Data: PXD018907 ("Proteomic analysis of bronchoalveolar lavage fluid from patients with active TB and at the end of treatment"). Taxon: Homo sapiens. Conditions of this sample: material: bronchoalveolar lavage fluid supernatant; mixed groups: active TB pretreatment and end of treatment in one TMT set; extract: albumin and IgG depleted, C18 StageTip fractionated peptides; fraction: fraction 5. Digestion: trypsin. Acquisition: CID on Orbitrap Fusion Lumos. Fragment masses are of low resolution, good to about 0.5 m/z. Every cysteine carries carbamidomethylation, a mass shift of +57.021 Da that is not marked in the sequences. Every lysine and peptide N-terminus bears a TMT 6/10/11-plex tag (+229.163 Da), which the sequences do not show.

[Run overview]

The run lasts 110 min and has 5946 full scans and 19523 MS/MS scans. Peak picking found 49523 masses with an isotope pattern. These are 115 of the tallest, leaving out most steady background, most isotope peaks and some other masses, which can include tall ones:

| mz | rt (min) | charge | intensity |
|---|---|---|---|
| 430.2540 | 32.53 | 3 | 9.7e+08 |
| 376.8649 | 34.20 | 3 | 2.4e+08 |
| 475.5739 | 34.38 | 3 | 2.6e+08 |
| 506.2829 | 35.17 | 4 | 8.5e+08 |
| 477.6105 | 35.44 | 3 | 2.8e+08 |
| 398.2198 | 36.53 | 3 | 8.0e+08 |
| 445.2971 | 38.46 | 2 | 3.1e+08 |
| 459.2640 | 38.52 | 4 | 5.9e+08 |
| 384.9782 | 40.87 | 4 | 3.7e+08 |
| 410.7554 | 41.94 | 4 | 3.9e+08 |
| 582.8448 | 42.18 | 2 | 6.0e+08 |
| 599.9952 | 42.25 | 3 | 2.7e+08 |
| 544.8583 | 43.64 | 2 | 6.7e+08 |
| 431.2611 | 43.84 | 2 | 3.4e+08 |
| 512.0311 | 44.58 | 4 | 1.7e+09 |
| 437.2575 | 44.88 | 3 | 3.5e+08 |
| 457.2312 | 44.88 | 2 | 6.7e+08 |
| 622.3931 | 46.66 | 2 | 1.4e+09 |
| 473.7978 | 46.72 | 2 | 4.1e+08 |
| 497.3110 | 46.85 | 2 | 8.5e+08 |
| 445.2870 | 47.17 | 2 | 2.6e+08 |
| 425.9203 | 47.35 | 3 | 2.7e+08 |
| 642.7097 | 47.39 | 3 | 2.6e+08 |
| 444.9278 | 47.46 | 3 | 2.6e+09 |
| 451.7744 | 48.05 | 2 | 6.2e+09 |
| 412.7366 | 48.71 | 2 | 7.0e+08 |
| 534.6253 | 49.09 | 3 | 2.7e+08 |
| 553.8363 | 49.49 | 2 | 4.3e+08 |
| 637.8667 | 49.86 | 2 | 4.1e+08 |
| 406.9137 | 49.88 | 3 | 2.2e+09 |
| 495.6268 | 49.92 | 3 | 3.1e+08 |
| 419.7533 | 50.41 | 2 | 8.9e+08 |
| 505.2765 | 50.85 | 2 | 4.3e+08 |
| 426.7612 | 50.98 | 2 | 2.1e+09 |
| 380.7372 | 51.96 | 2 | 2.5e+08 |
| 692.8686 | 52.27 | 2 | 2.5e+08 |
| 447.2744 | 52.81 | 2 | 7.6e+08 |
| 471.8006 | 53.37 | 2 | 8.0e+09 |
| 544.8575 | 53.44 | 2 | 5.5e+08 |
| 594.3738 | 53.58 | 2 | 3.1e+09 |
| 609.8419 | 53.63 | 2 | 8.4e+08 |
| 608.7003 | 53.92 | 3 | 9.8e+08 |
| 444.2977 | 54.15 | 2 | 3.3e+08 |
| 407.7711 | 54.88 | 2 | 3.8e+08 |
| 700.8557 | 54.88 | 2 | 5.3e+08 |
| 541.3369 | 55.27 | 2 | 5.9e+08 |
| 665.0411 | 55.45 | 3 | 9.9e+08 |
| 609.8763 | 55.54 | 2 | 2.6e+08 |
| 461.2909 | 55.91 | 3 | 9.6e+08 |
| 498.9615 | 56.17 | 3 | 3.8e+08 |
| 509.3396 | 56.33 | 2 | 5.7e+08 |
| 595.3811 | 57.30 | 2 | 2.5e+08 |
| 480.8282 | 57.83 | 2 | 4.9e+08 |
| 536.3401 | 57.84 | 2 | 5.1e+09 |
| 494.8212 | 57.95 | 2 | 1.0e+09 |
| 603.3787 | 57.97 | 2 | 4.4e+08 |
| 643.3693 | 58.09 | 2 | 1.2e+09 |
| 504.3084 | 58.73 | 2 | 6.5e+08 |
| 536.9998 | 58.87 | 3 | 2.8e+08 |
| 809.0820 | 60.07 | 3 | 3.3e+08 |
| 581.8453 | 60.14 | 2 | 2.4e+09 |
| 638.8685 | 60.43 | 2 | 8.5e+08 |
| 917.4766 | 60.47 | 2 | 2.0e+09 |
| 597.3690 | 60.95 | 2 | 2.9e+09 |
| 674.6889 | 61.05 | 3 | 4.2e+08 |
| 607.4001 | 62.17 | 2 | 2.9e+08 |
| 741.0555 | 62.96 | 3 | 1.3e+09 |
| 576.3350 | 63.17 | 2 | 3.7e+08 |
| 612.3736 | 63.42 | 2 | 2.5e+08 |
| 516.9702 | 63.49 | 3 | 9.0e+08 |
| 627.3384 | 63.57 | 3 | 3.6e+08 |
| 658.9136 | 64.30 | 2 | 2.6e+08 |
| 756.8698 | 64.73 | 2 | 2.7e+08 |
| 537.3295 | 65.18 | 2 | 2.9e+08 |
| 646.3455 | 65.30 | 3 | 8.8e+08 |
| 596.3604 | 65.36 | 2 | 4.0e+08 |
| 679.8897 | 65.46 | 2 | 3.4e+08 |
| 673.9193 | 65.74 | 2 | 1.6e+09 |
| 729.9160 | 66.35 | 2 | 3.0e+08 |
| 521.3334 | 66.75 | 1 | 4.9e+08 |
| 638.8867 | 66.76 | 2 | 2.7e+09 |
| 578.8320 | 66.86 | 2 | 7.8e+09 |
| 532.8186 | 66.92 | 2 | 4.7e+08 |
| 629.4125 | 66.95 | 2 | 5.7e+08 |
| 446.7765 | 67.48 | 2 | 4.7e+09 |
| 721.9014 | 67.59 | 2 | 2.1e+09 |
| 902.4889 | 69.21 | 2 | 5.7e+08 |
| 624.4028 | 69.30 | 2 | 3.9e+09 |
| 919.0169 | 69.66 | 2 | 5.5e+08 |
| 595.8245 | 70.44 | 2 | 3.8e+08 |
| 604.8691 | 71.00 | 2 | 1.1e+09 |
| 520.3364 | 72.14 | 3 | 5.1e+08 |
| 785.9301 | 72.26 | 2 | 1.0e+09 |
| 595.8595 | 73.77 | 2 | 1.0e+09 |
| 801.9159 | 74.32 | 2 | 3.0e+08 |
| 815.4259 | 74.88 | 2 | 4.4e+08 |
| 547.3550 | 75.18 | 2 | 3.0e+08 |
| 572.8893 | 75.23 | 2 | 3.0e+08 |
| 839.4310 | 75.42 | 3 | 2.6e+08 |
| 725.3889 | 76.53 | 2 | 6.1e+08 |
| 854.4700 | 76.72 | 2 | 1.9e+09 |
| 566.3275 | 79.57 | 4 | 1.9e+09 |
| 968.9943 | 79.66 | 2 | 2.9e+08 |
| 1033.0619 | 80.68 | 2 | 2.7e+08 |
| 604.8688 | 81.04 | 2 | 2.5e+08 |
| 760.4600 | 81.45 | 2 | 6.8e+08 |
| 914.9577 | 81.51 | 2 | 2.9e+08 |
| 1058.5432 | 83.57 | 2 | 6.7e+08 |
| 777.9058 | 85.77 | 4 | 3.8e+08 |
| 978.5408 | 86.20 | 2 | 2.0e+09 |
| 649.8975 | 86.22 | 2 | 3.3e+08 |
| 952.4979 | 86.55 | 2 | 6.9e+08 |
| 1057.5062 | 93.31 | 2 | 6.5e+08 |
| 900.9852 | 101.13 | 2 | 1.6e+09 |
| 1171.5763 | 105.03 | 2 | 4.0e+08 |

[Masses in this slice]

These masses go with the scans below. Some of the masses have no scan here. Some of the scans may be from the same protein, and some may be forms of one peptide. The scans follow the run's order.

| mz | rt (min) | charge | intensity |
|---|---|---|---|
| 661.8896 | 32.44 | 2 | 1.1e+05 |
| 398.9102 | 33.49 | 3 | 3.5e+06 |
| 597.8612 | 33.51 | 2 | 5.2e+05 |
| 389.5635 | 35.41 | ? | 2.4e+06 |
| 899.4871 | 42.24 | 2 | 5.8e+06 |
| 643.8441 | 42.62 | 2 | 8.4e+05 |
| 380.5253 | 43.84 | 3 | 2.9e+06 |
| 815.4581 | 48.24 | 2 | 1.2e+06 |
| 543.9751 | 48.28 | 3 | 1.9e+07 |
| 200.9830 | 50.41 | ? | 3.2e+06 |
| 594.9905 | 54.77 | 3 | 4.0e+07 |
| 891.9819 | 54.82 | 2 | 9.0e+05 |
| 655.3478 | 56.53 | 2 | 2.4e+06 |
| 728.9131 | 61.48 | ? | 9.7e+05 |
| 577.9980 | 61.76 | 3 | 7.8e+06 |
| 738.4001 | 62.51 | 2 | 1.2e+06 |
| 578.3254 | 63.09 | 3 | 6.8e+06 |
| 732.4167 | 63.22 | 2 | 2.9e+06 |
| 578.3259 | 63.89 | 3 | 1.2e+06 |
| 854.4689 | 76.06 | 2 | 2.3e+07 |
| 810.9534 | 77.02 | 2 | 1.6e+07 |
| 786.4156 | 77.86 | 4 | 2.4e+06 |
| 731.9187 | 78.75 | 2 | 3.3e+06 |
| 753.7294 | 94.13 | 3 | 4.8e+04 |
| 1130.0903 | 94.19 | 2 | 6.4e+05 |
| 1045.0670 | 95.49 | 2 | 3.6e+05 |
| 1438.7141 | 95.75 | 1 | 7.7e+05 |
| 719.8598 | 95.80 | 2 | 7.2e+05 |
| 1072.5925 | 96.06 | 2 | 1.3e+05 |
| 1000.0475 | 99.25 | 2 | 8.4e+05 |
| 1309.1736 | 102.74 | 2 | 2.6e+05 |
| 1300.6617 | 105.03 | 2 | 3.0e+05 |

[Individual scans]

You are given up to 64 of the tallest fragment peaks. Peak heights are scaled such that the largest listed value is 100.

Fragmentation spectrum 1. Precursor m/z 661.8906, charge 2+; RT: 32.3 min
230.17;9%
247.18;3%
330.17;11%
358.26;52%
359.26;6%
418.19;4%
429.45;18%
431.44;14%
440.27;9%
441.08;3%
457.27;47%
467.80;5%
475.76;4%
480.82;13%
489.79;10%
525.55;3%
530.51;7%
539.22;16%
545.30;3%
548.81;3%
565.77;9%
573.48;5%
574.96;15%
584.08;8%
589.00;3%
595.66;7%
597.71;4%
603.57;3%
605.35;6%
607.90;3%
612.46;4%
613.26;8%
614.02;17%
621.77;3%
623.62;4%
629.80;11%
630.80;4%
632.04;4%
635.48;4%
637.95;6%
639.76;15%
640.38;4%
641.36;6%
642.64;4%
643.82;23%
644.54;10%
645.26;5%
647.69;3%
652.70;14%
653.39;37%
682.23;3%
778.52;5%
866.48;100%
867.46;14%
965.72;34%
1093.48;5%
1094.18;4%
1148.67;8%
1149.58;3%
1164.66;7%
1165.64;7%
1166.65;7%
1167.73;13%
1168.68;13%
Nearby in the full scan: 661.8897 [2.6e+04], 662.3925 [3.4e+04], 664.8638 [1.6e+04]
Interpreted peaks:
m/z 545.30: y(5)
m/z 866.48: y(8)
m/z 965.72: y(9)
m/z 358.26: b(1)
m/z 457.27: b(2)
m/z 641.36: b(4)
m/z 778.52: b(5)
m/z 489.79: b(7)²⁺
m/z 1148.67: b(9)
m/z 574.96: b(9)²⁺
m/z 440.27: b(2)-NH3
m/z 330.17: a(1)
m/z 429.45: a(2)
m/z 613.26: a(4)
m/z 652.70: precursor-H2O²⁺
m/z 359.26: b(1) M+1
m/z 441.08: b(2)-NH3 M+1
m/z 867.46: y(8) M+1
m/z 1149.58: b(9) M+1
Peptide: QVPSHTVVAR
Certainty: 99%

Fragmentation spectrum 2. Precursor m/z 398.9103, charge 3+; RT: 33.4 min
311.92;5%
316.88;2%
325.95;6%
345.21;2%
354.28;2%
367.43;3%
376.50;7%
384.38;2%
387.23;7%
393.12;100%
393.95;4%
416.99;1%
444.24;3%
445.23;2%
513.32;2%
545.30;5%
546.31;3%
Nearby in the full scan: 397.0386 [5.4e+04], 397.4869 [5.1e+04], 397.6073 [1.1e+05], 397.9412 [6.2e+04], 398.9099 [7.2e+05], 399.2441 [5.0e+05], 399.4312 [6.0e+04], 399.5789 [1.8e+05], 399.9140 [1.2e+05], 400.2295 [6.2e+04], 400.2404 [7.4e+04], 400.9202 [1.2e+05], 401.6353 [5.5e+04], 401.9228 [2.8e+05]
Interpreted peaks:
m/z 345.21: y(3)
m/z 444.24: y(4)
m/z 545.30: y(5)
m/z 513.32: b(3)
m/z 393.12: precursor-H2O³⁺
Peptide: VPSHTVVAR
Certainty: 95%

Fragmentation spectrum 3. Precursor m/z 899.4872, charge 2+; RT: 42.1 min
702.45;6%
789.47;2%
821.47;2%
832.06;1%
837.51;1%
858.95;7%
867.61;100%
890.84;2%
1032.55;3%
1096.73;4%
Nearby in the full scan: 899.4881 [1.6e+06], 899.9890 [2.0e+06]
Interpreted peaks:
m/z 1096.73: y(9)
m/z 702.45: b(2)
m/z 789.47: b(3)
Peptide: KDSGFQM(ox)NQLR
Certainty: 60%

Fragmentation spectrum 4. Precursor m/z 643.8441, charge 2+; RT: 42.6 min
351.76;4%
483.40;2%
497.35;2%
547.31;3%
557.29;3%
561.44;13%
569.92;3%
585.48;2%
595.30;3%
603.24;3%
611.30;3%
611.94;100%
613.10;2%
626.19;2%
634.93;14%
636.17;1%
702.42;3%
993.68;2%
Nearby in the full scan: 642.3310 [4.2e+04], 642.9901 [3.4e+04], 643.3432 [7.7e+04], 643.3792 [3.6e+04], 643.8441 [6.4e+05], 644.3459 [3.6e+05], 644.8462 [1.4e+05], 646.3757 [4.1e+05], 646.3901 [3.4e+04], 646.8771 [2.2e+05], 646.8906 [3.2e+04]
Interpreted peaks:
m/z 585.48: y(5)
m/z 702.42: b(2)
m/z 993.68: b(5)
m/z 561.44: b(6)²⁺
m/z 634.93: precursor-H2O²⁺
Peptide: KDSGFQM(ox)
Certainty: 98%

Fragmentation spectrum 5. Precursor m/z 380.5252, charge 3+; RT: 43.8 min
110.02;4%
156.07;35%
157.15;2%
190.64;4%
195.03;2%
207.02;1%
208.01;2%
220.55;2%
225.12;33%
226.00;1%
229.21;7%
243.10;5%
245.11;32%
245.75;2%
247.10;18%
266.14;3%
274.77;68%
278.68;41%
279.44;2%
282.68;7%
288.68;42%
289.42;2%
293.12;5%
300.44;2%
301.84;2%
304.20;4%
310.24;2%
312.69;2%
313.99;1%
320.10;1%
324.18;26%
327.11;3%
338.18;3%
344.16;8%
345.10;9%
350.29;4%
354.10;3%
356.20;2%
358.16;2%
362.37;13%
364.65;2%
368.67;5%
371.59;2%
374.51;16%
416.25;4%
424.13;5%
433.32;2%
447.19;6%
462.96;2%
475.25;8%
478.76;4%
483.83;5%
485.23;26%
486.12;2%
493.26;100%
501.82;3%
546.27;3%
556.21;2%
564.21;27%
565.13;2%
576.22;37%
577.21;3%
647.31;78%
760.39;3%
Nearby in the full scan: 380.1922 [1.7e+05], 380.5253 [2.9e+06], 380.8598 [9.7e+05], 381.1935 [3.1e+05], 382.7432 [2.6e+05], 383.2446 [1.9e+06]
Interpreted peaks:
m/z 156.07: y(1)
m/z 293.12: y(2)
m/z 190.64: y(3)²⁺
m/z 493.26: y(4)
m/z 247.10: y(4)²⁺
m/z 564.21: y(5)
m/z 282.68: y(5)²⁺
m/z 416.25: b(1)
m/z 576.22: b(2)
m/z 288.68: b(2)²⁺
m/z 647.31: b(3)
m/z 324.18: b(3)²⁺
m/z 760.39: b(4)
m/z 475.25: y(4)-H2O
m/z 546.27: y(5)-H2O
m/z 374.51: precursor-H2O³⁺
m/z 110.02: Imm-H
m/z 565.13: y(5) M+1
m/z 577.21: b(2) M+1
Peptide: WCALSHH
Certainty: 99%

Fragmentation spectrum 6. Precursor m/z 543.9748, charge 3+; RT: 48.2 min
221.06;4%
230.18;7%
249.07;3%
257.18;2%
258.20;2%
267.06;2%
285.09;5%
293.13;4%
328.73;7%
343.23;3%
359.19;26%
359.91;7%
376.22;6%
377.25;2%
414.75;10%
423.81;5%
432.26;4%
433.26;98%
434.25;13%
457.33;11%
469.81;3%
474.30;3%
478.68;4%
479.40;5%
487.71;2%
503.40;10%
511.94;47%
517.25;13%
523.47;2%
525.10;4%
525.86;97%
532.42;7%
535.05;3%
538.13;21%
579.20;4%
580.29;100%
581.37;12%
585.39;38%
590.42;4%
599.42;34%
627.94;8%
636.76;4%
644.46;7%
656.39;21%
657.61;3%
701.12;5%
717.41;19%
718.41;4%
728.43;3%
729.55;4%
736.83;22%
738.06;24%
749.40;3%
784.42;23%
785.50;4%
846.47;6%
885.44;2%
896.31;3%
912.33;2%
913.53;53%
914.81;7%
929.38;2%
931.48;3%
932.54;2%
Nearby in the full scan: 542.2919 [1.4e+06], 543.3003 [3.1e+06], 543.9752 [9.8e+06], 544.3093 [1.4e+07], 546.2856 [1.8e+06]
Interpreted peaks:
m/z 376.22: y(1)
m/z 433.26: y(2)
m/z 580.29: y(3)
m/z 717.41: y(4)
m/z 846.47: y(5)
m/z 523.47: y(7)²⁺
m/z 644.46: y(9)²⁺
m/z 343.23: b(1)
m/z 457.33: b(2)
m/z 585.39: b(3)
m/z 656.39: b(4)
m/z 784.42: b(5)
m/z 913.53: b(6)
m/z 525.86: b(7)²⁺
m/z 599.42: b(8)²⁺
m/z 627.94: b(9)²⁺
m/z 414.75: y(5)-H2O²⁺
m/z 359.19: y(4)²⁺ or y(1)-NH3
m/z 517.25: b(7)-NH3²⁺ or b(7)-H2O²⁺
m/z 538.13: precursor-H2O³⁺
m/z 377.25: y(1) M+1
m/z 434.25: y(2) M+1
m/z 581.37: y(3) M+1
m/z 718.41: y(4) M+1
m/z 785.50: b(5) M+1
Peptide: LNQAQEHFGK
Certainty: 99%

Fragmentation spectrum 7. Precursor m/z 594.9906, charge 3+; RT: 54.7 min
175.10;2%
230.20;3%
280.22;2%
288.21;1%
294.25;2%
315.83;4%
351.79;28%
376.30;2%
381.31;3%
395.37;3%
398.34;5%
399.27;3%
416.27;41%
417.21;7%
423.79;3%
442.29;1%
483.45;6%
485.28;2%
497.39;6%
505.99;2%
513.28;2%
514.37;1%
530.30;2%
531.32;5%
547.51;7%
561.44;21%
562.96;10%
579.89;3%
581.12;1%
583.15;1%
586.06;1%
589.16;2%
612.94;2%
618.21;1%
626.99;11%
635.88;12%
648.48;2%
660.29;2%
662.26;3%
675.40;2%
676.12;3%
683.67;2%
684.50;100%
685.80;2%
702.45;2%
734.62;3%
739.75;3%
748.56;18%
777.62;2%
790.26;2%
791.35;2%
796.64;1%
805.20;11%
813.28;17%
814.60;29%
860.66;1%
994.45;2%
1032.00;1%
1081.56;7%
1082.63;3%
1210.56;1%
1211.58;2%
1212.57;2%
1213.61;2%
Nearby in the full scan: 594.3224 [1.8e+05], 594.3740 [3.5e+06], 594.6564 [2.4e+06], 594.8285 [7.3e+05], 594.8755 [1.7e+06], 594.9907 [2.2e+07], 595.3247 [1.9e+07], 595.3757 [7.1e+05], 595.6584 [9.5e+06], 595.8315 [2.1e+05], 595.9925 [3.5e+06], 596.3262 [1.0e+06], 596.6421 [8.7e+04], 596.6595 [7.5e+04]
Interpreted peaks:
m/z 416.27: y(3)
m/z 531.32: y(4)
m/z 662.26: y(5)
m/z 790.26: y(6)
m/z 994.45: y(8)
m/z 1081.56: y(9)
m/z 351.79: b(2)²⁺
m/z 395.37: b(3)²⁺
m/z 423.79: b(4)²⁺
m/z 497.39: b(5)²⁺
m/z 561.44: b(6)²⁺
m/z 626.99: b(7)²⁺
m/z 684.50: b(8)²⁺
m/z 748.56: b(9)²⁺
m/z 805.20: b(10)²⁺
m/z 398.34: y(3)-H2O
m/z 513.28: y(4)-H2O
m/z 675.40: b(8)-H2O²⁺
m/z 417.21: y(3) M+1
m/z 1082.63: y(9) M+1
Peptide: KDSGFQMN(deam)QLR
Certainty: 95%

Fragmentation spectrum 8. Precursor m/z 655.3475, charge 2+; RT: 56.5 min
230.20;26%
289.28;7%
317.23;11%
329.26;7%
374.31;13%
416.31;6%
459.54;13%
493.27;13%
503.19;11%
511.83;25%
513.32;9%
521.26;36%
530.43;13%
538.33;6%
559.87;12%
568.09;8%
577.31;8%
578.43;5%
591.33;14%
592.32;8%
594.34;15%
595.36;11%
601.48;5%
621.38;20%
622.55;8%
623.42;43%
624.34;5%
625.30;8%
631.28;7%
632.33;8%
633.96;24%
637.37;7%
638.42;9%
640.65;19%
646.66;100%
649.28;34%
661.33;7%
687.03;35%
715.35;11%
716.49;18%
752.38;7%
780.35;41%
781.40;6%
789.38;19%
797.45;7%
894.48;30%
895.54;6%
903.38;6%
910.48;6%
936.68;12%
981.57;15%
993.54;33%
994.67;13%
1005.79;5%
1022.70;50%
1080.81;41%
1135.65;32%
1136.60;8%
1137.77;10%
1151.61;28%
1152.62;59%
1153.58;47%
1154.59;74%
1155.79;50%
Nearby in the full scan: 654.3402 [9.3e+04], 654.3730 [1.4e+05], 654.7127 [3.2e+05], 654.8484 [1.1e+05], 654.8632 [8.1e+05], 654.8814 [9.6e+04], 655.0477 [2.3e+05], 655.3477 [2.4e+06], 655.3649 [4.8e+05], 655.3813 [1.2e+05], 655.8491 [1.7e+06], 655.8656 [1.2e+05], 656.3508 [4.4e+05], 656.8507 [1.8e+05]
Interpreted peaks:
m/z 416.31: y(3)
m/z 530.43: y(4)
m/z 661.33: y(5)
m/z 789.38: y(6)
m/z 993.54: y(8)
m/z 317.23: b(1)
m/z 374.31: b(2)
m/z 521.26: b(3)
m/z 649.28: b(4)
m/z 780.35: b(5)
m/z 894.48: b(6)
m/z 1135.65: b(8)
m/z 513.32: y(4)-NH3
m/z 503.19: b(3)-H2O
m/z 631.28: b(4)-H2O
m/z 632.33: b(4)-NH3
m/z 289.28: a(1)
m/z 493.27: a(3)
m/z 621.38: a(4)
m/z 752.38: a(5)
m/z 646.66: precursor-H2O²⁺
m/z 781.40: b(5) M+1
m/z 895.54: b(6) M+1
m/z 994.67: y(8) M+1
m/z 1136.60: b(8) M+1
Peptide: SGFQMNQLR
Certainty: 99%

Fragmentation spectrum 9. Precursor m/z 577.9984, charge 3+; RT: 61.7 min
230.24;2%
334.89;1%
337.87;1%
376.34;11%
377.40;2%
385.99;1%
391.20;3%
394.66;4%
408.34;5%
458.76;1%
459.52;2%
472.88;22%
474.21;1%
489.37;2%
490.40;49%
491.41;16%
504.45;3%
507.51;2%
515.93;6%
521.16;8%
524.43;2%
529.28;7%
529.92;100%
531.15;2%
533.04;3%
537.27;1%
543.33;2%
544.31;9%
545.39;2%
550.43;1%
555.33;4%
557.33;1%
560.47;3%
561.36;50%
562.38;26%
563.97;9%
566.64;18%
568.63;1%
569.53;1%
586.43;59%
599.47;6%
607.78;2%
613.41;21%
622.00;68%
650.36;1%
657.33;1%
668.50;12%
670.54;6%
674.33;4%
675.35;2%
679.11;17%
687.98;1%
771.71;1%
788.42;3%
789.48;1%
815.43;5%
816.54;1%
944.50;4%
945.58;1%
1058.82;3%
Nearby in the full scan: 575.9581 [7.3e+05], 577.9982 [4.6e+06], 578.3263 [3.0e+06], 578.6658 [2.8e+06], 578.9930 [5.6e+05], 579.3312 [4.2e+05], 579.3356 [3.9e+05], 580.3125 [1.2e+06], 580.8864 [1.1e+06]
Interpreted peaks:
m/z 376.34: y(1)
m/z 490.40: y(2)
m/z 561.36: y(3)
m/z 788.42: y(5)
m/z 394.66: y(5)²⁺
m/z 533.04: y(7)²⁺
m/z 555.33: b(3)
m/z 668.50: b(4)
m/z 815.43: b(5)
m/z 408.34: b(5)²⁺
m/z 944.50: b(6)
m/z 472.88: b(6)²⁺
m/z 529.92: b(7)²⁺
m/z 586.43: b(8)²⁺
m/z 622.00: b(9)²⁺
m/z 679.11: b(10)²⁺
m/z 543.33: y(3)-H2O
m/z 544.31: y(3)-NH3
m/z 377.40: y(1) M+1
m/z 491.41: y(2) M+1
m/z 545.39: y(3)-NH3 M+1
m/z 789.48: y(5) M+1
m/z 816.54: b(5) M+1
m/z 945.58: b(6) M+1
Peptide: HSTIFENLANK
Certainty: 99%

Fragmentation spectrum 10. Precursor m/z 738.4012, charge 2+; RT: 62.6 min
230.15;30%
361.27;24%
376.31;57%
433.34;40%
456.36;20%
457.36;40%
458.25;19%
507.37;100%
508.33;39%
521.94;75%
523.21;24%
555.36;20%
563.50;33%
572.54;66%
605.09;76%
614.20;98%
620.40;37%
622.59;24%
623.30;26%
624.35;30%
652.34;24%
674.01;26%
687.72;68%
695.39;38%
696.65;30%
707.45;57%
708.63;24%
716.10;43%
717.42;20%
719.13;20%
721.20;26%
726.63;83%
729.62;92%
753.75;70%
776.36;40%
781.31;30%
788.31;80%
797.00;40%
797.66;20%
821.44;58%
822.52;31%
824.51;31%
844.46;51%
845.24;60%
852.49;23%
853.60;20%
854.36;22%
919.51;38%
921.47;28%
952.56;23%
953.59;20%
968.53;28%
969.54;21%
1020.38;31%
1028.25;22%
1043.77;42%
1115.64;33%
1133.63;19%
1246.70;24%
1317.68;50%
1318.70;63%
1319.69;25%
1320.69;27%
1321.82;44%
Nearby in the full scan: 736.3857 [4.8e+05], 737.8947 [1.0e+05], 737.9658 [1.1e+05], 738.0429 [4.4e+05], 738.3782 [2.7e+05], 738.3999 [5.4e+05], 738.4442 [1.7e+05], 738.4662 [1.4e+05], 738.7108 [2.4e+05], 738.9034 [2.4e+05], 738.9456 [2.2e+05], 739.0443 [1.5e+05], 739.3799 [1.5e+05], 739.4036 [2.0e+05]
Interpreted peaks:
m/z 376.31: y(1)
m/z 523.21: y(2)
m/z 695.39: y(4)
m/z 824.51: y(5)
m/z 952.56: y(6)
m/z 1115.64: y(7)
m/z 361.27: b(1)
m/z 652.34: b(3)
m/z 781.31: b(4)
m/z 852.49: b(5)
m/z 624.35: y(3) or a(3)
m/z 729.62: precursor-H2O²⁺
Peptide: MYQEATFK
Certainty: 90%

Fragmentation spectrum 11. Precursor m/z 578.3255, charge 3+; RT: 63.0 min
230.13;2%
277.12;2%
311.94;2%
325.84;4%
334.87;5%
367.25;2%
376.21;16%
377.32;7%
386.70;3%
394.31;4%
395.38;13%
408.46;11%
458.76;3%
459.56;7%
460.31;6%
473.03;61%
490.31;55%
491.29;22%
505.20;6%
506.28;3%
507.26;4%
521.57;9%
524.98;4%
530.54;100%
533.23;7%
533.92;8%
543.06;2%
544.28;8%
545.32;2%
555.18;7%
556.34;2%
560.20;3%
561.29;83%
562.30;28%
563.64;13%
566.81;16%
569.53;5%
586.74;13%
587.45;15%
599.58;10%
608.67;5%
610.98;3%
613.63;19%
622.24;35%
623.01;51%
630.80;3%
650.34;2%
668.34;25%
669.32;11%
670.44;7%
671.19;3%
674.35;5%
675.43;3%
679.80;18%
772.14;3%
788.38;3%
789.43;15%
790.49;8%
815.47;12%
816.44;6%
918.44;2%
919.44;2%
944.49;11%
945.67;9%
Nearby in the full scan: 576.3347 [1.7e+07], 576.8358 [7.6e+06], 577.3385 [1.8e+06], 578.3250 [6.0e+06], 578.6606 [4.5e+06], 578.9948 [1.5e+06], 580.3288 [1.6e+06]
Compared with scan 9, this peptide measures about 0.98 Da heavier. The peaks in common include scan 9's b(6), b(6)²⁺, b(8)²⁺, b(9)²⁺, y(1), y(2), y(3) and y(7)²⁺.
Interpreted peaks:
m/z 376.21: y(1)
m/z 490.31: y(2)
m/z 561.29: y(3)
m/z 674.35: y(4)
m/z 789.43: y(5)
m/z 395.38: y(5)²⁺
m/z 918.44: y(6)
m/z 533.23: y(7)²⁺
m/z 367.25: b(1)
m/z 555.18: b(3)
m/z 668.34: b(4)
m/z 815.47: b(5)
m/z 408.46: b(5)²⁺
m/z 944.49: b(6)
m/z 473.03: b(6)²⁺
m/z 530.54: b(7)²⁺
m/z 586.74: b(8)²⁺
m/z 622.24: b(9)²⁺
m/z 679.80: b(10)²⁺
m/z 544.28: y(3)-NH3
m/z 650.34: b(4)-H2O
m/z 491.29: y(2) M+1
m/z 545.32: y(3)-NH3 M+1
m/z 556.34: b(3) M+1
m/z 562.30: y(3) M+1
m/z 669.32: b(4) M+1
m/z 790.49: y(5) M+1
m/z 816.44: b(5) M+1
Peptide: HSTIFEN(deam)LANK
Certainty: 98%

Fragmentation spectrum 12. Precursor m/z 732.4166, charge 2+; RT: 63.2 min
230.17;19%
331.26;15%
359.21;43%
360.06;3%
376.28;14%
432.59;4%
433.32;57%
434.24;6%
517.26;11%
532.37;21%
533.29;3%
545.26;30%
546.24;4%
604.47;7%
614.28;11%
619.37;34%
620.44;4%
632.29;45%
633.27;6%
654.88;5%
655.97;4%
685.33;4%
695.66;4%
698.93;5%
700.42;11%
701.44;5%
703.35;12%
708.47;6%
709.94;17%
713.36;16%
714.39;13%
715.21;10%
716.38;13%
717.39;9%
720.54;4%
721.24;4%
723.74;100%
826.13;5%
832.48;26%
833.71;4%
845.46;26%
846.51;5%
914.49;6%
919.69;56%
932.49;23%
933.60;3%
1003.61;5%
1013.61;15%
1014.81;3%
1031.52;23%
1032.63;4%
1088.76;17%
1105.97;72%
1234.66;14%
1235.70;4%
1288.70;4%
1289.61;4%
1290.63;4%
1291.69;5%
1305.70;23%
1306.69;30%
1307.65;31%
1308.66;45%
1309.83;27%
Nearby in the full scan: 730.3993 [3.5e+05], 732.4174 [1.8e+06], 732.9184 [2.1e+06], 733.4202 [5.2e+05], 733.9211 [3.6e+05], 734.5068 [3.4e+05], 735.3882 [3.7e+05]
Interpreted peaks:
m/z 376.28: y(1)
m/z 433.32: y(2)
m/z 532.37: y(3)
m/z 619.37: y(4)
m/z 832.48: y(6)
m/z 919.69: y(7)
m/z 359.21: b(1)
m/z 545.26: b(2)
m/z 632.29: b(3)
m/z 845.46: b(5)
m/z 932.49: b(6)
m/z 1031.52: b(7)
m/z 716.38: y(5)-NH3
m/z 614.28: b(3)-H2O
m/z 713.36: b(4)-H2O
m/z 914.49: b(6)-H2O
m/z 1013.61: b(7)-H2O
m/z 331.26: a(1)
m/z 517.26: a(2)
m/z 604.47: a(3)
m/z 1003.61: a(7)
m/z 723.74: precursor-H2O²⁺
m/z 360.06: b(1) M+1
m/z 434.24: y(2) M+1
m/z 533.29: y(3) M+1
m/z 546.24: b(2) M+1
m/z 620.44: y(4) M+1
m/z 633.27: b(3) M+1
m/z 846.51: b(5) M+1
m/z 933.60: b(6) M+1
m/z 1032.63: b(7) M+1
Peptide: EWSVNSVGK
Certainty: 99%

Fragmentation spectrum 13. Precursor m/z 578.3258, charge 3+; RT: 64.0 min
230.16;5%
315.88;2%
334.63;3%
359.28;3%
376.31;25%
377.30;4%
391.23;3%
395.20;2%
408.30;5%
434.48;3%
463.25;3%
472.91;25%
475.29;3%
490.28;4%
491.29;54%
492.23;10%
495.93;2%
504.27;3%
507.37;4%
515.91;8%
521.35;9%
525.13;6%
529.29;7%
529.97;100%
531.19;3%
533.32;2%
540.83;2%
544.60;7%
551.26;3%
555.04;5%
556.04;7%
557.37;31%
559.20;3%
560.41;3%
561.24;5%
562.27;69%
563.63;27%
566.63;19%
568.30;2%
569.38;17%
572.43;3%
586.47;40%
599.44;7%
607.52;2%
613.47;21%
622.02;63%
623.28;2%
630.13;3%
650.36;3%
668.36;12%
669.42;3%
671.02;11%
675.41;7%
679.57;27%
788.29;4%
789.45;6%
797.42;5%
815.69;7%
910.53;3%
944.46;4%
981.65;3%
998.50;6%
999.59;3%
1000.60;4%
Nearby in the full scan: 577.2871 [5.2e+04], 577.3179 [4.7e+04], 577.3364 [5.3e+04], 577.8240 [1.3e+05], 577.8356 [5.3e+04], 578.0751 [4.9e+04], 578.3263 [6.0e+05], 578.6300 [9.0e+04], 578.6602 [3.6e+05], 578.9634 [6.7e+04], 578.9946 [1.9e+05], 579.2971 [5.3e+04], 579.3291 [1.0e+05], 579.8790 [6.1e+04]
The same precursor as scan 11. A modification may sit on another residue here, which would move the fragments between the two sites. The peaks in common include scan 11's b(6)²⁺, b(8)²⁺, b(9)²⁺, b(10)²⁺, y(1), y(5), y(5)²⁺ and y(7)²⁺.
Interpreted peaks:
m/z 376.31: y(1)
m/z 491.29: y(2)
m/z 562.27: y(3)
m/z 675.41: y(4)
m/z 789.45: y(5)
m/z 395.20: y(5)²⁺
m/z 533.32: y(7)²⁺
m/z 668.36: b(4)
m/z 408.30: b(5)²⁺
m/z 944.46: b(6)
m/z 472.91: b(6)²⁺
m/z 529.97: b(7)²⁺
m/z 586.47: b(8)²⁺
m/z 622.02: b(9)²⁺
m/z 679.57: b(10)²⁺
m/z 359.28: y(1)-NH3
m/z 650.36: b(4)-H2O
m/z 797.42: b(5)-H2O
m/z 377.30: y(1) M+1
m/z 492.23: y(2) M+1
m/z 669.42: b(4) M+1
Peptide: HSTIFENLAN(deam)K
Certainty: 99%

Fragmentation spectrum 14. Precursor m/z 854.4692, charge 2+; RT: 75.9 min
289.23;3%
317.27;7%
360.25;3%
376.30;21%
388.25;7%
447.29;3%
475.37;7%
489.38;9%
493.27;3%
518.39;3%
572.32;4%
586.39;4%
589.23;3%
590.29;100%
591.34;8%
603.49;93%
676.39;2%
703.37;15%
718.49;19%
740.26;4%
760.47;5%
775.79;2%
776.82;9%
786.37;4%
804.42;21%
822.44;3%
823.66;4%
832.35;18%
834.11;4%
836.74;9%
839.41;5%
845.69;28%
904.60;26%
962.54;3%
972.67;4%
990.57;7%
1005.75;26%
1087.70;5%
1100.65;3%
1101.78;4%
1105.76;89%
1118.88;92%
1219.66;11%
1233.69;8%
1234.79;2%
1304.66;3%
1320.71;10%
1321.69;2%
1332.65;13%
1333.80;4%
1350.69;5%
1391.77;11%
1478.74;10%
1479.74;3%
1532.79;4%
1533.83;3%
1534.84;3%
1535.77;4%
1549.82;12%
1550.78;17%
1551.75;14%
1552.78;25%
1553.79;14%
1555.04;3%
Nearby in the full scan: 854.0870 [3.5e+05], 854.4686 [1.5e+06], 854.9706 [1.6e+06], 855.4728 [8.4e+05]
Interpreted peaks:
m/z 376.30: y(1)
m/z 489.38: y(2)
m/z 603.49: y(3)
m/z 718.49: y(4)
m/z 904.60: y(5)
m/z 1005.75: y(6)
m/z 1118.88: y(7)
m/z 1233.69: y(8)
m/z 1320.71: y(9)
m/z 1391.77: y(10)
m/z 317.27: b(1)
m/z 388.25: b(2)
m/z 475.37: b(3)
m/z 590.29: b(4)
m/z 703.37: b(5)
m/z 804.42: b(6)
m/z 990.57: b(7)
m/z 1105.76: b(8)
m/z 1219.66: b(9)
m/z 1332.65: b(10)
m/z 586.39: y(3)-NH3
m/z 1100.65: y(7)-H2O
m/z 572.32: b(4)-H2O
m/z 786.37: b(6)-H2O
m/z 972.67: b(7)-H2O
m/z 1087.70: b(8)-H2O
m/z 289.23: a(1)
m/z 360.25: a(2)
m/z 447.29: a(3)
m/z 962.54: a(7)
m/z 1304.66: a(10)
m/z 845.69: precursor-H2O²⁺
m/z 591.34: b(4) M+1
m/z 1234.79: y(8) M+1
m/z 1321.69: y(9) M+1
m/z 1333.80: b(10) M+1
Peptide: SASDLTWDNLK
Certainty: 99%

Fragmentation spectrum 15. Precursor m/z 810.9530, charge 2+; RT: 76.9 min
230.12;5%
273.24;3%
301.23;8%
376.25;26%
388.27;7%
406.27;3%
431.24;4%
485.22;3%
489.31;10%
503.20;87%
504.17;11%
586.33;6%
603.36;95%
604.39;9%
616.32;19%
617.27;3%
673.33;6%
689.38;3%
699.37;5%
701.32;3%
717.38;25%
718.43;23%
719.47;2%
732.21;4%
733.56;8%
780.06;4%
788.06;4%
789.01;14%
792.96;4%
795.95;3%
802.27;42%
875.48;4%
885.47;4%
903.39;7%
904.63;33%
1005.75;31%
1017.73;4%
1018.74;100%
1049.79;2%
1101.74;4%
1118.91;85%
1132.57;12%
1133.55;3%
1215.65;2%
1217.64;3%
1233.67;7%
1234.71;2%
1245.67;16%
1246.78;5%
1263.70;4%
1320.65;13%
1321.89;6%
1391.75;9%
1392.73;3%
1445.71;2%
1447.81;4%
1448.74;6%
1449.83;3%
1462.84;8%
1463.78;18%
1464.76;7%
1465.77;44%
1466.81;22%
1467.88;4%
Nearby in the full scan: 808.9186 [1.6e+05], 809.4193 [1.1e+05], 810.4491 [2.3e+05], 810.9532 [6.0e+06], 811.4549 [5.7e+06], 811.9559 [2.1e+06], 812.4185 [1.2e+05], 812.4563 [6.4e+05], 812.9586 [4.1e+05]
Against scan 14, the neutral mass is about 87.03 Da lighter. The peaks in common include that scan's y(1), y(2), y(3), y(4), y(5), y(6), y(8) and y(9). Moved by the same mass: scan 14's b(2) to 301.23 (b(1) here), b(3) to 388.27 (b(2) here), b(4) to 503.20 (b(3) here), b(5) to 616.32 (b(4) here), b(6) to 717.38 (b(5) here).
Interpreted peaks:
m/z 376.25: y(1)
m/z 489.31: y(2)
m/z 603.36: y(3)
m/z 718.43: y(4)
m/z 904.63: y(5)
m/z 1005.75: y(6)
m/z 1233.67: y(8)
m/z 1320.65: y(9)
m/z 301.23: b(1)
m/z 388.27: b(2)
m/z 503.20: b(3)
m/z 616.32: b(4)
m/z 717.38: b(5)
m/z 903.39: b(6)
m/z 1132.57: b(8)
m/z 1245.67: b(9)
m/z 586.33: y(3)-NH3
m/z 701.32: y(4)-NH3
m/z 1215.65: y(8)-H2O
m/z 485.22: b(3)-H2O
m/z 699.37: b(5)-H2O
m/z 885.47: b(6)-H2O
m/z 273.24: a(1)
m/z 689.38: a(5)
m/z 875.48: a(6)
m/z 1217.64: a(9)
m/z 802.27: precursor-H2O²⁺
m/z 504.17: b(3) M+1
m/z 604.39: y(3) M+1
m/z 617.27: b(4) M+1
m/z 719.47: y(4) M+1
m/z 1133.55: b(8) M+1
m/z 1234.71: y(8) M+1
m/z 1246.78: b(9) M+1
Peptide: ASDLTWDNLK
Certainty: 99%

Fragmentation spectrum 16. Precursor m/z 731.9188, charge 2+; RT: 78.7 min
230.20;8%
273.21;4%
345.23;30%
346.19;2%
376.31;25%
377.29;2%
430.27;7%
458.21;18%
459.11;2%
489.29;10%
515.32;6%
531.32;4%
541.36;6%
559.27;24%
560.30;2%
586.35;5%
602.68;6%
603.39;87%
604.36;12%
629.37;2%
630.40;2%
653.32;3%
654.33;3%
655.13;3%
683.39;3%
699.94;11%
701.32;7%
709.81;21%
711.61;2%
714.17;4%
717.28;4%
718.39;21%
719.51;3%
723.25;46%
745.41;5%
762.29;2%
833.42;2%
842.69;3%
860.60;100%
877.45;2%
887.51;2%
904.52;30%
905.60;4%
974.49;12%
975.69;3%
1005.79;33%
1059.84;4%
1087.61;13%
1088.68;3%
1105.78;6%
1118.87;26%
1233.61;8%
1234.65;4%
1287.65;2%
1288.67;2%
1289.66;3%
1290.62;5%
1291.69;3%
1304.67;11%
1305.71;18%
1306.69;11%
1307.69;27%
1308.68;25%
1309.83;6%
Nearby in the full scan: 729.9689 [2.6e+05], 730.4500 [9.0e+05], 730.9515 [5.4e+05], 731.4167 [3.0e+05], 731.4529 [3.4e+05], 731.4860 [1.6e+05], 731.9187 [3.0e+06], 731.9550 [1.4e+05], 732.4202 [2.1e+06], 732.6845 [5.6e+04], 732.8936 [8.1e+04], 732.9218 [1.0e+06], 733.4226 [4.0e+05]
Compared with scan 15, the neutral mass is about 158.07 Da lighter. The peaks in common include scan 15's y(1), y(2), y(3), y(4), y(5) and y(6). Shifted by that mass: scan 15's b(3) to 345.23 (b(1) here), b(4) to 458.21 (b(2) here), b(5) to 559.27 (b(3) here), b(6) to 745.41 (b(4) here), b(8) to 974.49 (b(6) here).
Interpreted peaks:
m/z 376.31: y(1)
m/z 489.29: y(2)
m/z 603.39: y(3)
m/z 718.39: y(4)
m/z 904.52: y(5)
m/z 1005.79: y(6)
m/z 1118.87: y(7)
m/z 345.23: b(1)
m/z 458.21: b(2)
m/z 559.27: b(3)
m/z 745.41: b(4)
m/z 860.60: b(5)
m/z 974.49: b(6)
m/z 1087.61: b(7)
m/z 586.35: y(3)-NH3
m/z 701.32: y(4)-NH3
m/z 887.51: y(5)-NH3
m/z 541.36: b(3)-H2O
m/z 430.27: a(2)
m/z 531.32: a(3)
m/z 723.25: precursor-H2O²⁺
m/z 377.29: y(1) M+1
m/z 459.11: b(2) M+1
m/z 560.30: b(3) M+1
m/z 604.36: y(3) M+1
m/z 719.51: y(4) M+1
m/z 905.60: y(5) M+1
m/z 1088.68: b(7) M+1
Peptide: DLTWDNLK
Certainty: 99%

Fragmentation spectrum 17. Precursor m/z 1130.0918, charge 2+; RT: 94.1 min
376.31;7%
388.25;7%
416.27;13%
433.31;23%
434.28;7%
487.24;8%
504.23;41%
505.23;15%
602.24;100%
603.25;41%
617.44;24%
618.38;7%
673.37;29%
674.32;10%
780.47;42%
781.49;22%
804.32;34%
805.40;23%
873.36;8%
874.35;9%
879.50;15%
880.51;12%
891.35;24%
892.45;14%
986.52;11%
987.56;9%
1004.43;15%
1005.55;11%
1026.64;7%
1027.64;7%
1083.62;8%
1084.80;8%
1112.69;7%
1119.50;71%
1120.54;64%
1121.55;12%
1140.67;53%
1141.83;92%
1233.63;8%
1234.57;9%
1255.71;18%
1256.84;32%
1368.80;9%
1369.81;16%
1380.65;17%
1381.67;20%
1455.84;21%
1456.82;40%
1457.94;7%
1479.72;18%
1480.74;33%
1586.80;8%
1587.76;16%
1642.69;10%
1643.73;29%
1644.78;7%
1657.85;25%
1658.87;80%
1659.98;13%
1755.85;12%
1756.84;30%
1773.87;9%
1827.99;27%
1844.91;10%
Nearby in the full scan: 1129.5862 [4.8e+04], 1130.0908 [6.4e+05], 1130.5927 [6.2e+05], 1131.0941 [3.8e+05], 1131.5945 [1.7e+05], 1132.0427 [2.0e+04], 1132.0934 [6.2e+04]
Interpreted peaks:
m/z 376.31: y(1)
m/z 433.31: y(2)
m/z 504.23: y(3)
m/z 617.44: y(4)
m/z 780.47: y(5)
m/z 879.50: y(6)
m/z 1026.64: y(7)
m/z 1083.62: y(8)
m/z 1140.67: y(9)
m/z 1255.71: y(10)
m/z 1368.80: y(11)
m/z 1455.84: y(12)
m/z 1586.80: y(13)
m/z 1657.85: y(14)
m/z 416.27: b(2)
m/z 487.24: b(3)
m/z 602.24: b(4)
m/z 673.37: b(5)
m/z 804.32: b(6)
m/z 891.35: b(7)
m/z 1004.43: b(8)
m/z 1119.50: b(9)
m/z 1233.63: b(11)
m/z 1380.65: b(12)
m/z 1479.72: b(13)
m/z 1642.69: b(14)
m/z 1755.85: b(15)
m/z 873.36: b(7)-H2O
m/z 874.35: b(7)-NH3
m/z 986.52: b(8)-H2O
m/z 388.25: a(2)
m/z 434.28: y(2) M+1
m/z 505.23: y(3) M+1
m/z 603.25: b(4) M+1
m/z 618.38: y(4) M+1
m/z 674.32: b(5) M+1
m/z 781.49: y(5) M+1
m/z 805.40: b(6) M+1
m/z 892.45: b(7) M+1
m/z 987.56: b(8)-H2O M+1
m/z 1005.55: b(8) M+1
m/z 1120.54: b(9) M+1
Peptide: GEADAMSLDGGFVYIAGK
Certainty: 99%

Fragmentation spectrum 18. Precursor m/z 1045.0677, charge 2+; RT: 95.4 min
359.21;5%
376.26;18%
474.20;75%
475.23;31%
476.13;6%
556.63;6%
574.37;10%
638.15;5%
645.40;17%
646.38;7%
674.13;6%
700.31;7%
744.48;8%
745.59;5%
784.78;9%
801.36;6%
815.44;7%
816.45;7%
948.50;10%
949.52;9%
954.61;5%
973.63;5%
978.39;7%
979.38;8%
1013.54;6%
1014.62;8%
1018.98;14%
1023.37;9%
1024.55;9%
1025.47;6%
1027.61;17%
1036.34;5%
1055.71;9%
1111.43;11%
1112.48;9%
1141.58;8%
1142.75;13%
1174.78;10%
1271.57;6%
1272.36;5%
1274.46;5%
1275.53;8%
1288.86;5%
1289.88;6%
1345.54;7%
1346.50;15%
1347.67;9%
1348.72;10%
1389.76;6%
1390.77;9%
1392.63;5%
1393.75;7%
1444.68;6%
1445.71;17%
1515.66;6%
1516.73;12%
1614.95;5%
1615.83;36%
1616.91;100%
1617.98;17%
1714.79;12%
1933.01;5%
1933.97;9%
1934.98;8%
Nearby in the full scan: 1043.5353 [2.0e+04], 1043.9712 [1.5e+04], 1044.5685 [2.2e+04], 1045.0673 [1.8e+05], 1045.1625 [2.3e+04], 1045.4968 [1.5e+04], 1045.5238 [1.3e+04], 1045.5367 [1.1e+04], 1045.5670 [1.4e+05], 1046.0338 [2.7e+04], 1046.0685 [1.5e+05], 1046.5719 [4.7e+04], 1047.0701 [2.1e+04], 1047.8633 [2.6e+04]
Interpreted peaks:
m/z 376.26: y(1)
m/z 574.37: y(3)
m/z 645.40: y(4)
m/z 744.48: y(5)
m/z 815.44: y(6)
m/z 1141.58: y(8)
m/z 1389.76: y(10)
m/z 1615.83: y(12)
m/z 474.20: b(2)
m/z 700.31: b(4)
m/z 801.36: b(5)
m/z 948.50: b(6)
m/z 1111.43: b(7)
m/z 1274.46: b(8)
m/z 1345.54: b(9)
m/z 1444.68: b(10)
m/z 1515.66: b(11)
m/z 1614.95: b(12)
m/z 646.38: y(4) M+1
m/z 1112.48: b(7) M+1
Peptide: EDPQ(deam)TFYYAVAVVK
Certainty: 98%

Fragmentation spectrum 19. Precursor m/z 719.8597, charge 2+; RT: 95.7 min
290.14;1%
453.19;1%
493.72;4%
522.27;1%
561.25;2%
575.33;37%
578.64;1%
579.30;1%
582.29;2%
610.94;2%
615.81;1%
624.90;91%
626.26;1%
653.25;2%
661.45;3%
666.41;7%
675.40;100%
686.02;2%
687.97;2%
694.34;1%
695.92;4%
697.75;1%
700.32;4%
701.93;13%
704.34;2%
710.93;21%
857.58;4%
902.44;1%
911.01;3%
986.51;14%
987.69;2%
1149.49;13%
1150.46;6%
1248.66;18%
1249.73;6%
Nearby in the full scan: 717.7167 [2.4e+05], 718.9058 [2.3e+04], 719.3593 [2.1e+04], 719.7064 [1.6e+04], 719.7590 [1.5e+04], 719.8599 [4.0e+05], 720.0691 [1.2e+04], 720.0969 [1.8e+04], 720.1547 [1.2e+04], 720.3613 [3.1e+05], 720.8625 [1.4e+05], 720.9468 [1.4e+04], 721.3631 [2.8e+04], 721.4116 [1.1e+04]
Interpreted peaks:
m/z 857.58: b(5)
m/z 986.51: b(6)
m/z 1149.49: b(7)
m/z 1248.66: b(8)
m/z 666.41: a(4)
m/z 710.93: precursor-H2O²⁺
m/z 987.69: b(6) M+1
m/z 1150.46: b(7) M+1
m/z 1249.73: b(8) M+1
Peptide: MYLGYEYVTA
Certainty: 99%

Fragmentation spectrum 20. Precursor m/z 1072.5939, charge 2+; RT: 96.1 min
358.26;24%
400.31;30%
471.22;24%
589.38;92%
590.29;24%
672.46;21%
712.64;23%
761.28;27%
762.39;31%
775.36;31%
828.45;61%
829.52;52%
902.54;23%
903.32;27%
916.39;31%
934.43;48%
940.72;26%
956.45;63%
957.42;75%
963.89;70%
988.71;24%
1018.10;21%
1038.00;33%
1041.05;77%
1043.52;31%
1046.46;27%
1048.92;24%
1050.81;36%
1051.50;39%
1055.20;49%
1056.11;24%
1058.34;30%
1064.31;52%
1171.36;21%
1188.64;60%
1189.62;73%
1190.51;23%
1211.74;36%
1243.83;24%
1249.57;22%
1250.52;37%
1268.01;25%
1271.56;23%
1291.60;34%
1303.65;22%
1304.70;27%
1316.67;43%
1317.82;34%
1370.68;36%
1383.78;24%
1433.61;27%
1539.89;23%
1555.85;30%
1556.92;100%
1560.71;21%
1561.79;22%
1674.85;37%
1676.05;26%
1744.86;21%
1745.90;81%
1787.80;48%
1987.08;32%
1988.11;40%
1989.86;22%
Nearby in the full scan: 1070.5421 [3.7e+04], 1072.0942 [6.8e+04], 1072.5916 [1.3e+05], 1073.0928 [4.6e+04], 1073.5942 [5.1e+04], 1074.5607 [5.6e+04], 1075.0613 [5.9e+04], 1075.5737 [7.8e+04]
Interpreted peaks:
m/z 589.38: y(5)
m/z 775.36: y(7)
m/z 988.71: y(9)
m/z 1188.64: y(11)
m/z 1303.65: y(12)
m/z 1560.71: y(14)
m/z 358.26: b(1)
m/z 471.22: b(2)
m/z 712.64: b(4)
m/z 956.45: b(6)
m/z 1043.52: b(7)
m/z 1555.85: b(12)
m/z 590.29: y(5) M+1
m/z 1561.79: y(14) M+1
Peptide: QLLQEDSLNVADLTSLR
Certainty: 99%

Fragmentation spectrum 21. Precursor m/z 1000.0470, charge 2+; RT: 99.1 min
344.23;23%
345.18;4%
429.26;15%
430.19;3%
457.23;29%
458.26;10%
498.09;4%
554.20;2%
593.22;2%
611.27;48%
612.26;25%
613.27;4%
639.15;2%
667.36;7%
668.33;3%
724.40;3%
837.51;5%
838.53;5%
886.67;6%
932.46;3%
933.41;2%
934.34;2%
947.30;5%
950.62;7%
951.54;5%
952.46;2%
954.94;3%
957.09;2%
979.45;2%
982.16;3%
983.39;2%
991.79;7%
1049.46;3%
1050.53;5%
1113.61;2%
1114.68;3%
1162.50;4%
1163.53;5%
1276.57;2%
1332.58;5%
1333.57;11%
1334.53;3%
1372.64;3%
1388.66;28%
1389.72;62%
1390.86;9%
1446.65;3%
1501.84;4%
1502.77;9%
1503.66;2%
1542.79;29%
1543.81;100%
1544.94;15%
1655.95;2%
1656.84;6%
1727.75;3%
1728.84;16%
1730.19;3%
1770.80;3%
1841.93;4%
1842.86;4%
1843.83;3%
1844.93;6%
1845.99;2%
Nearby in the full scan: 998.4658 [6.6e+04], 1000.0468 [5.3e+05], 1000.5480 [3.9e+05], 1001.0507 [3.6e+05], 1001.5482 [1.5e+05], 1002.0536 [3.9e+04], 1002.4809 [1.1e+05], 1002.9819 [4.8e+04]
Interpreted peaks:
m/z 498.09: y(4)
m/z 611.27: y(5)
m/z 1049.46: y(8)
m/z 1162.50: y(9)
m/z 1332.58: y(11)
m/z 1542.79: y(13)
m/z 1655.95: y(14)
m/z 344.23: b(1)
m/z 457.23: b(2)
m/z 554.20: b(3)
m/z 667.36: b(4)
m/z 724.40: b(5)
m/z 837.51: b(6)
m/z 950.62: b(7)
m/z 1113.61: b(8)
m/z 1388.66: b(10)
m/z 1501.84: b(11)
m/z 1727.75: b(13)
m/z 593.22: y(5)-H2O
m/z 429.26: a(2)
m/z 458.26: b(2) M+1
m/z 612.26: y(5) M+1
m/z 668.33: b(4) M+1
m/z 951.54: b(7) M+1
Peptide: NIPIGLLYCDLPEPR
Certainty: 99%

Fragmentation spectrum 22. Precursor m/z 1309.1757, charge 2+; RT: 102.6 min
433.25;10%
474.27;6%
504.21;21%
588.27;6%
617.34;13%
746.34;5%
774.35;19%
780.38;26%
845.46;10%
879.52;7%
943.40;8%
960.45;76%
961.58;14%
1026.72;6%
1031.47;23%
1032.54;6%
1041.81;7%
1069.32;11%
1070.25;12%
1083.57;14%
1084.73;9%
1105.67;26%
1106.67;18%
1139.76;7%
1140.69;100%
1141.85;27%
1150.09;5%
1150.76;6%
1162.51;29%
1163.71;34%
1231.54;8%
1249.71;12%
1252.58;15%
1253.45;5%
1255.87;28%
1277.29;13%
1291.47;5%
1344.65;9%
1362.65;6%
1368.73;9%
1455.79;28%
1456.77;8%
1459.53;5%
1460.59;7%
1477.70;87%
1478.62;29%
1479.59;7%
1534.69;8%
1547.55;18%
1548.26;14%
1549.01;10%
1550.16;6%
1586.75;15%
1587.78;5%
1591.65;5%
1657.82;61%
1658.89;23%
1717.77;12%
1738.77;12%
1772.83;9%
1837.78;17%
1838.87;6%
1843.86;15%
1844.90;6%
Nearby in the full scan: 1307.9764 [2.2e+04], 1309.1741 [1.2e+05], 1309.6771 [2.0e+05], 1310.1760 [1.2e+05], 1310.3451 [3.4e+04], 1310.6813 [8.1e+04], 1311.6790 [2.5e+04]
Compared with scan 17, the neutral mass is about 358.17 Da heavier. The peaks in common include that scan's y(6), y(7), y(8), y(9), y(11), y(12), y(13) and y(14). Moved by the same mass: that scan's b(2) to 774.35 (b(5) here), b(3) to 845.46 (b(6) here), b(4) to 960.45 (b(7) here), b(5) to 1031.47 (b(8) here), b(6) to 1162.51 (b(9) here).
Interpreted peaks:
m/z 433.25: y(2)
m/z 504.21: y(3)
m/z 617.34: y(4)
m/z 780.38: y(5)
m/z 879.52: y(6)
m/z 1026.72: y(7)
m/z 1083.57: y(8)
m/z 1140.69: y(9)
m/z 1368.73: y(11)
m/z 1455.79: y(12)
m/z 1586.75: y(13)
m/z 1657.82: y(14)
m/z 1772.83: y(15)
m/z 1843.86: y(16)
m/z 474.27: b(2)
m/z 588.27: b(3)
m/z 774.35: b(5)
m/z 845.46: b(6)
m/z 960.45: b(7)
m/z 1031.47: b(8)
m/z 1162.51: b(9)
m/z 1362.65: b(11)
m/z 1477.70: b(12)
m/z 1534.69: b(13)
m/z 1591.65: b(14)
m/z 1738.77: b(15)
m/z 1837.78: b(16)
m/z 943.40: b(7)-NH3
m/z 1231.54: b(10)-H2O
m/z 1344.65: b(11)-H2O
m/z 1459.53: b(12)-H2O
m/z 1460.59: b(12)-NH3
m/z 746.34: a(5)
m/z 961.58: b(7) M+1
m/z 1032.54: b(8) M+1
m/z 1084.73: y(8) M+1
m/z 1141.85: y(9) M+1
m/z 1456.77: y(12) M+1
m/z 1478.62: b(12) M+1
m/z 1587.78: y(13) M+1
m/z 1658.89: y(14) M+1
m/z 1838.87: b(16) M+1
m/z 1844.90: y(16) M+1
Peptide: IMNGEADAMSLDGGFVYIAGK
Certainty: 99%

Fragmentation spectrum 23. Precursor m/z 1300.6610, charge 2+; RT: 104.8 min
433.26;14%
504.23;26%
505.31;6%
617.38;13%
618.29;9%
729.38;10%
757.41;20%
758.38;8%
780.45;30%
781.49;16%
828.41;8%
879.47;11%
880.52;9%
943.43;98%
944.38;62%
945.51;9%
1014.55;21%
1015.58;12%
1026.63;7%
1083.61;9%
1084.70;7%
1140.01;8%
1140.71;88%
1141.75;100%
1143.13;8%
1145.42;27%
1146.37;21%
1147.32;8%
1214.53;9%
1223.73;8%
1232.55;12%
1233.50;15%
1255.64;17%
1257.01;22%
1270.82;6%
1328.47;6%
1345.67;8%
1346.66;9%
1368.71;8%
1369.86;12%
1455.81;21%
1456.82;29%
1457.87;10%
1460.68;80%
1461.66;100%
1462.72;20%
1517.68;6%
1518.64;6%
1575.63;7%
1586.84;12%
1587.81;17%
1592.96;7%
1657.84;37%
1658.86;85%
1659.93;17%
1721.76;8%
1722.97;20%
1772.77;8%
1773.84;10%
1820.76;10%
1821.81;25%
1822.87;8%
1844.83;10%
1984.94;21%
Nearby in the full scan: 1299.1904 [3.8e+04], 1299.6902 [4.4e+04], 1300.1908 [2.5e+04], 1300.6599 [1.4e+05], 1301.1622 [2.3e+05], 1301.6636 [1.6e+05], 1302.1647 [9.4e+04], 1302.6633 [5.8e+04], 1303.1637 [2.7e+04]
Compared with scan 22, this peptide measures about 17.03 Da lighter. Shared peaks include that scan's y(7), y(8), y(9), y(11), y(12), y(13), y(14) and y(15). Shifted by that mass: scan 22's b(5) to 757.41, b(6) to 828.41, b(7) to 943.43, b(8) to 1014.55, b(9) to 1145.42.
Interpreted peaks:
m/z 433.26: y(2)
m/z 504.23: y(3)
m/z 617.38: y(4)
m/z 780.45: y(5)
m/z 879.47: y(6)
m/z 1026.63: y(7)
m/z 1083.61: y(8)
m/z 1140.71: y(9)
m/z 1255.64: y(10)
m/z 1368.71: y(11)
m/z 1455.81: y(12)
m/z 1586.84: y(13)
m/z 1657.84: y(14)
m/z 1772.77: y(15)
m/z 757.41: b(5)
m/z 828.41: b(6)
m/z 943.43: b(7)
m/z 1014.55: b(8)
m/z 1145.42: b(9)
m/z 1232.55: b(10)
m/z 1345.67: b(11)
m/z 1460.68: b(12)
m/z 1517.68: b(13)
m/z 1721.76: b(15)
m/z 1820.76: b(16)
m/z 1214.53: b(10)-H2O
m/z 1328.47: b(11)-NH3
m/z 729.38: a(5)
m/z 505.31: y(3) M+1
m/z 758.38: b(5) M+1
m/z 781.49: y(5) M+1
m/z 944.38: b(7) M+1
m/z 1015.58: b(8) M+1
m/z 1084.70: y(8) M+1
m/z 1146.37: b(9) M+1
m/z 1518.64: b(13) M+1
m/z 1773.84: y(15) M+1
Peptide: IMN(-nh3)GEADAMSLDGGFVYIAGK
Certainty: 70%

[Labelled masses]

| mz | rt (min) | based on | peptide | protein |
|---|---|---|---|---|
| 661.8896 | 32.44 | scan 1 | QVPSHTVVAR | TF |
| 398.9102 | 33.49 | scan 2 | VPSHTVVAR | TF |
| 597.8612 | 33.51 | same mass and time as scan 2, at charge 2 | VPSHTVVAR | TF |
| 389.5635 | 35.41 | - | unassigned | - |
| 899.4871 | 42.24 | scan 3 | KDSGFQM(ox)NQLR (uncertain) | TF, if the peptide is right |
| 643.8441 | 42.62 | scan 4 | KDSGFQM(ox) | TF |
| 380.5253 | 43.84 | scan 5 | WCALSHH | TF |
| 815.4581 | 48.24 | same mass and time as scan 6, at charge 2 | LNQAQEHFGK | TF |
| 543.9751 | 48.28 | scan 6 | LNQAQEHFGK | TF |
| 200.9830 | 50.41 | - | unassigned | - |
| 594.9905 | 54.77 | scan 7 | KDSGFQMN(deam)QLR | TF |
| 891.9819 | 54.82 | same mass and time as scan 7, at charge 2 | KDSGFQMN(deam)QLR | TF |
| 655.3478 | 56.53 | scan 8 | SGFQMNQLR | TF |
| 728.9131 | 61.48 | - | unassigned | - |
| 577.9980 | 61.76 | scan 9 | HSTIFENLANK | TF |
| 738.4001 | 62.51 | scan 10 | MYQEATFK | SERPINB9 |
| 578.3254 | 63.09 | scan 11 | HSTIFEN(deam)LANK | TF |
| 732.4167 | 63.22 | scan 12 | EWSVNSVGK | TF |
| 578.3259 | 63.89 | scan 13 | HSTIFENLAN(deam)K | TF |
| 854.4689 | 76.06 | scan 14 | SASDLTWDNLK | TF |
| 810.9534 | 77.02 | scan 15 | ASDLTWDNLK | TF |
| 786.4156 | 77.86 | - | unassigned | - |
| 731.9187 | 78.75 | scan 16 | DLTWDNLK | TF |
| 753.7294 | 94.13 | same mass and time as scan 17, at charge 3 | GEADAMSLDGGFVYIAGK | TF |
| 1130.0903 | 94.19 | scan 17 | GEADAMSLDGGFVYIAGK | TF |
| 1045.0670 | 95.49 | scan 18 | EDPQ(deam)TFYYAVAVVK | TF |
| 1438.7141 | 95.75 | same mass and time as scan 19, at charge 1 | MYLGYEYVTA | TF |
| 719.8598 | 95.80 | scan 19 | MYLGYEYVTA | TF |
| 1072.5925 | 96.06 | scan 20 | QLLQEDSLNVADLTSLR | PSME2 |
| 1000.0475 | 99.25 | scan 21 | NIPIGLLYCDLPEPR | TF |
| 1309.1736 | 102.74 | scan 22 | IMNGEADAMSLDGGFVYIAGK | TF |
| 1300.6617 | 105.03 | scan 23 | IMN(-nh3)GEADAMSLDGGFVYIAGK (uncertain) | TF, if the peptide is right |

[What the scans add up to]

- Scans 1, 2, 4, 5, 6, 7, 8, 9, 11, 12, 13, 14, 15, 16, 17, 18, 19, 21 and 22: 17 peptides of Serotransferrin (TF, P02787). These scans cover residues 108-132, 148-162, 226-236, 264-273, 286-295, 332-341, 363-369, 376-384, 400-420 and 454-464 of its 698 residues. Scans 3 and 23 may belong here too.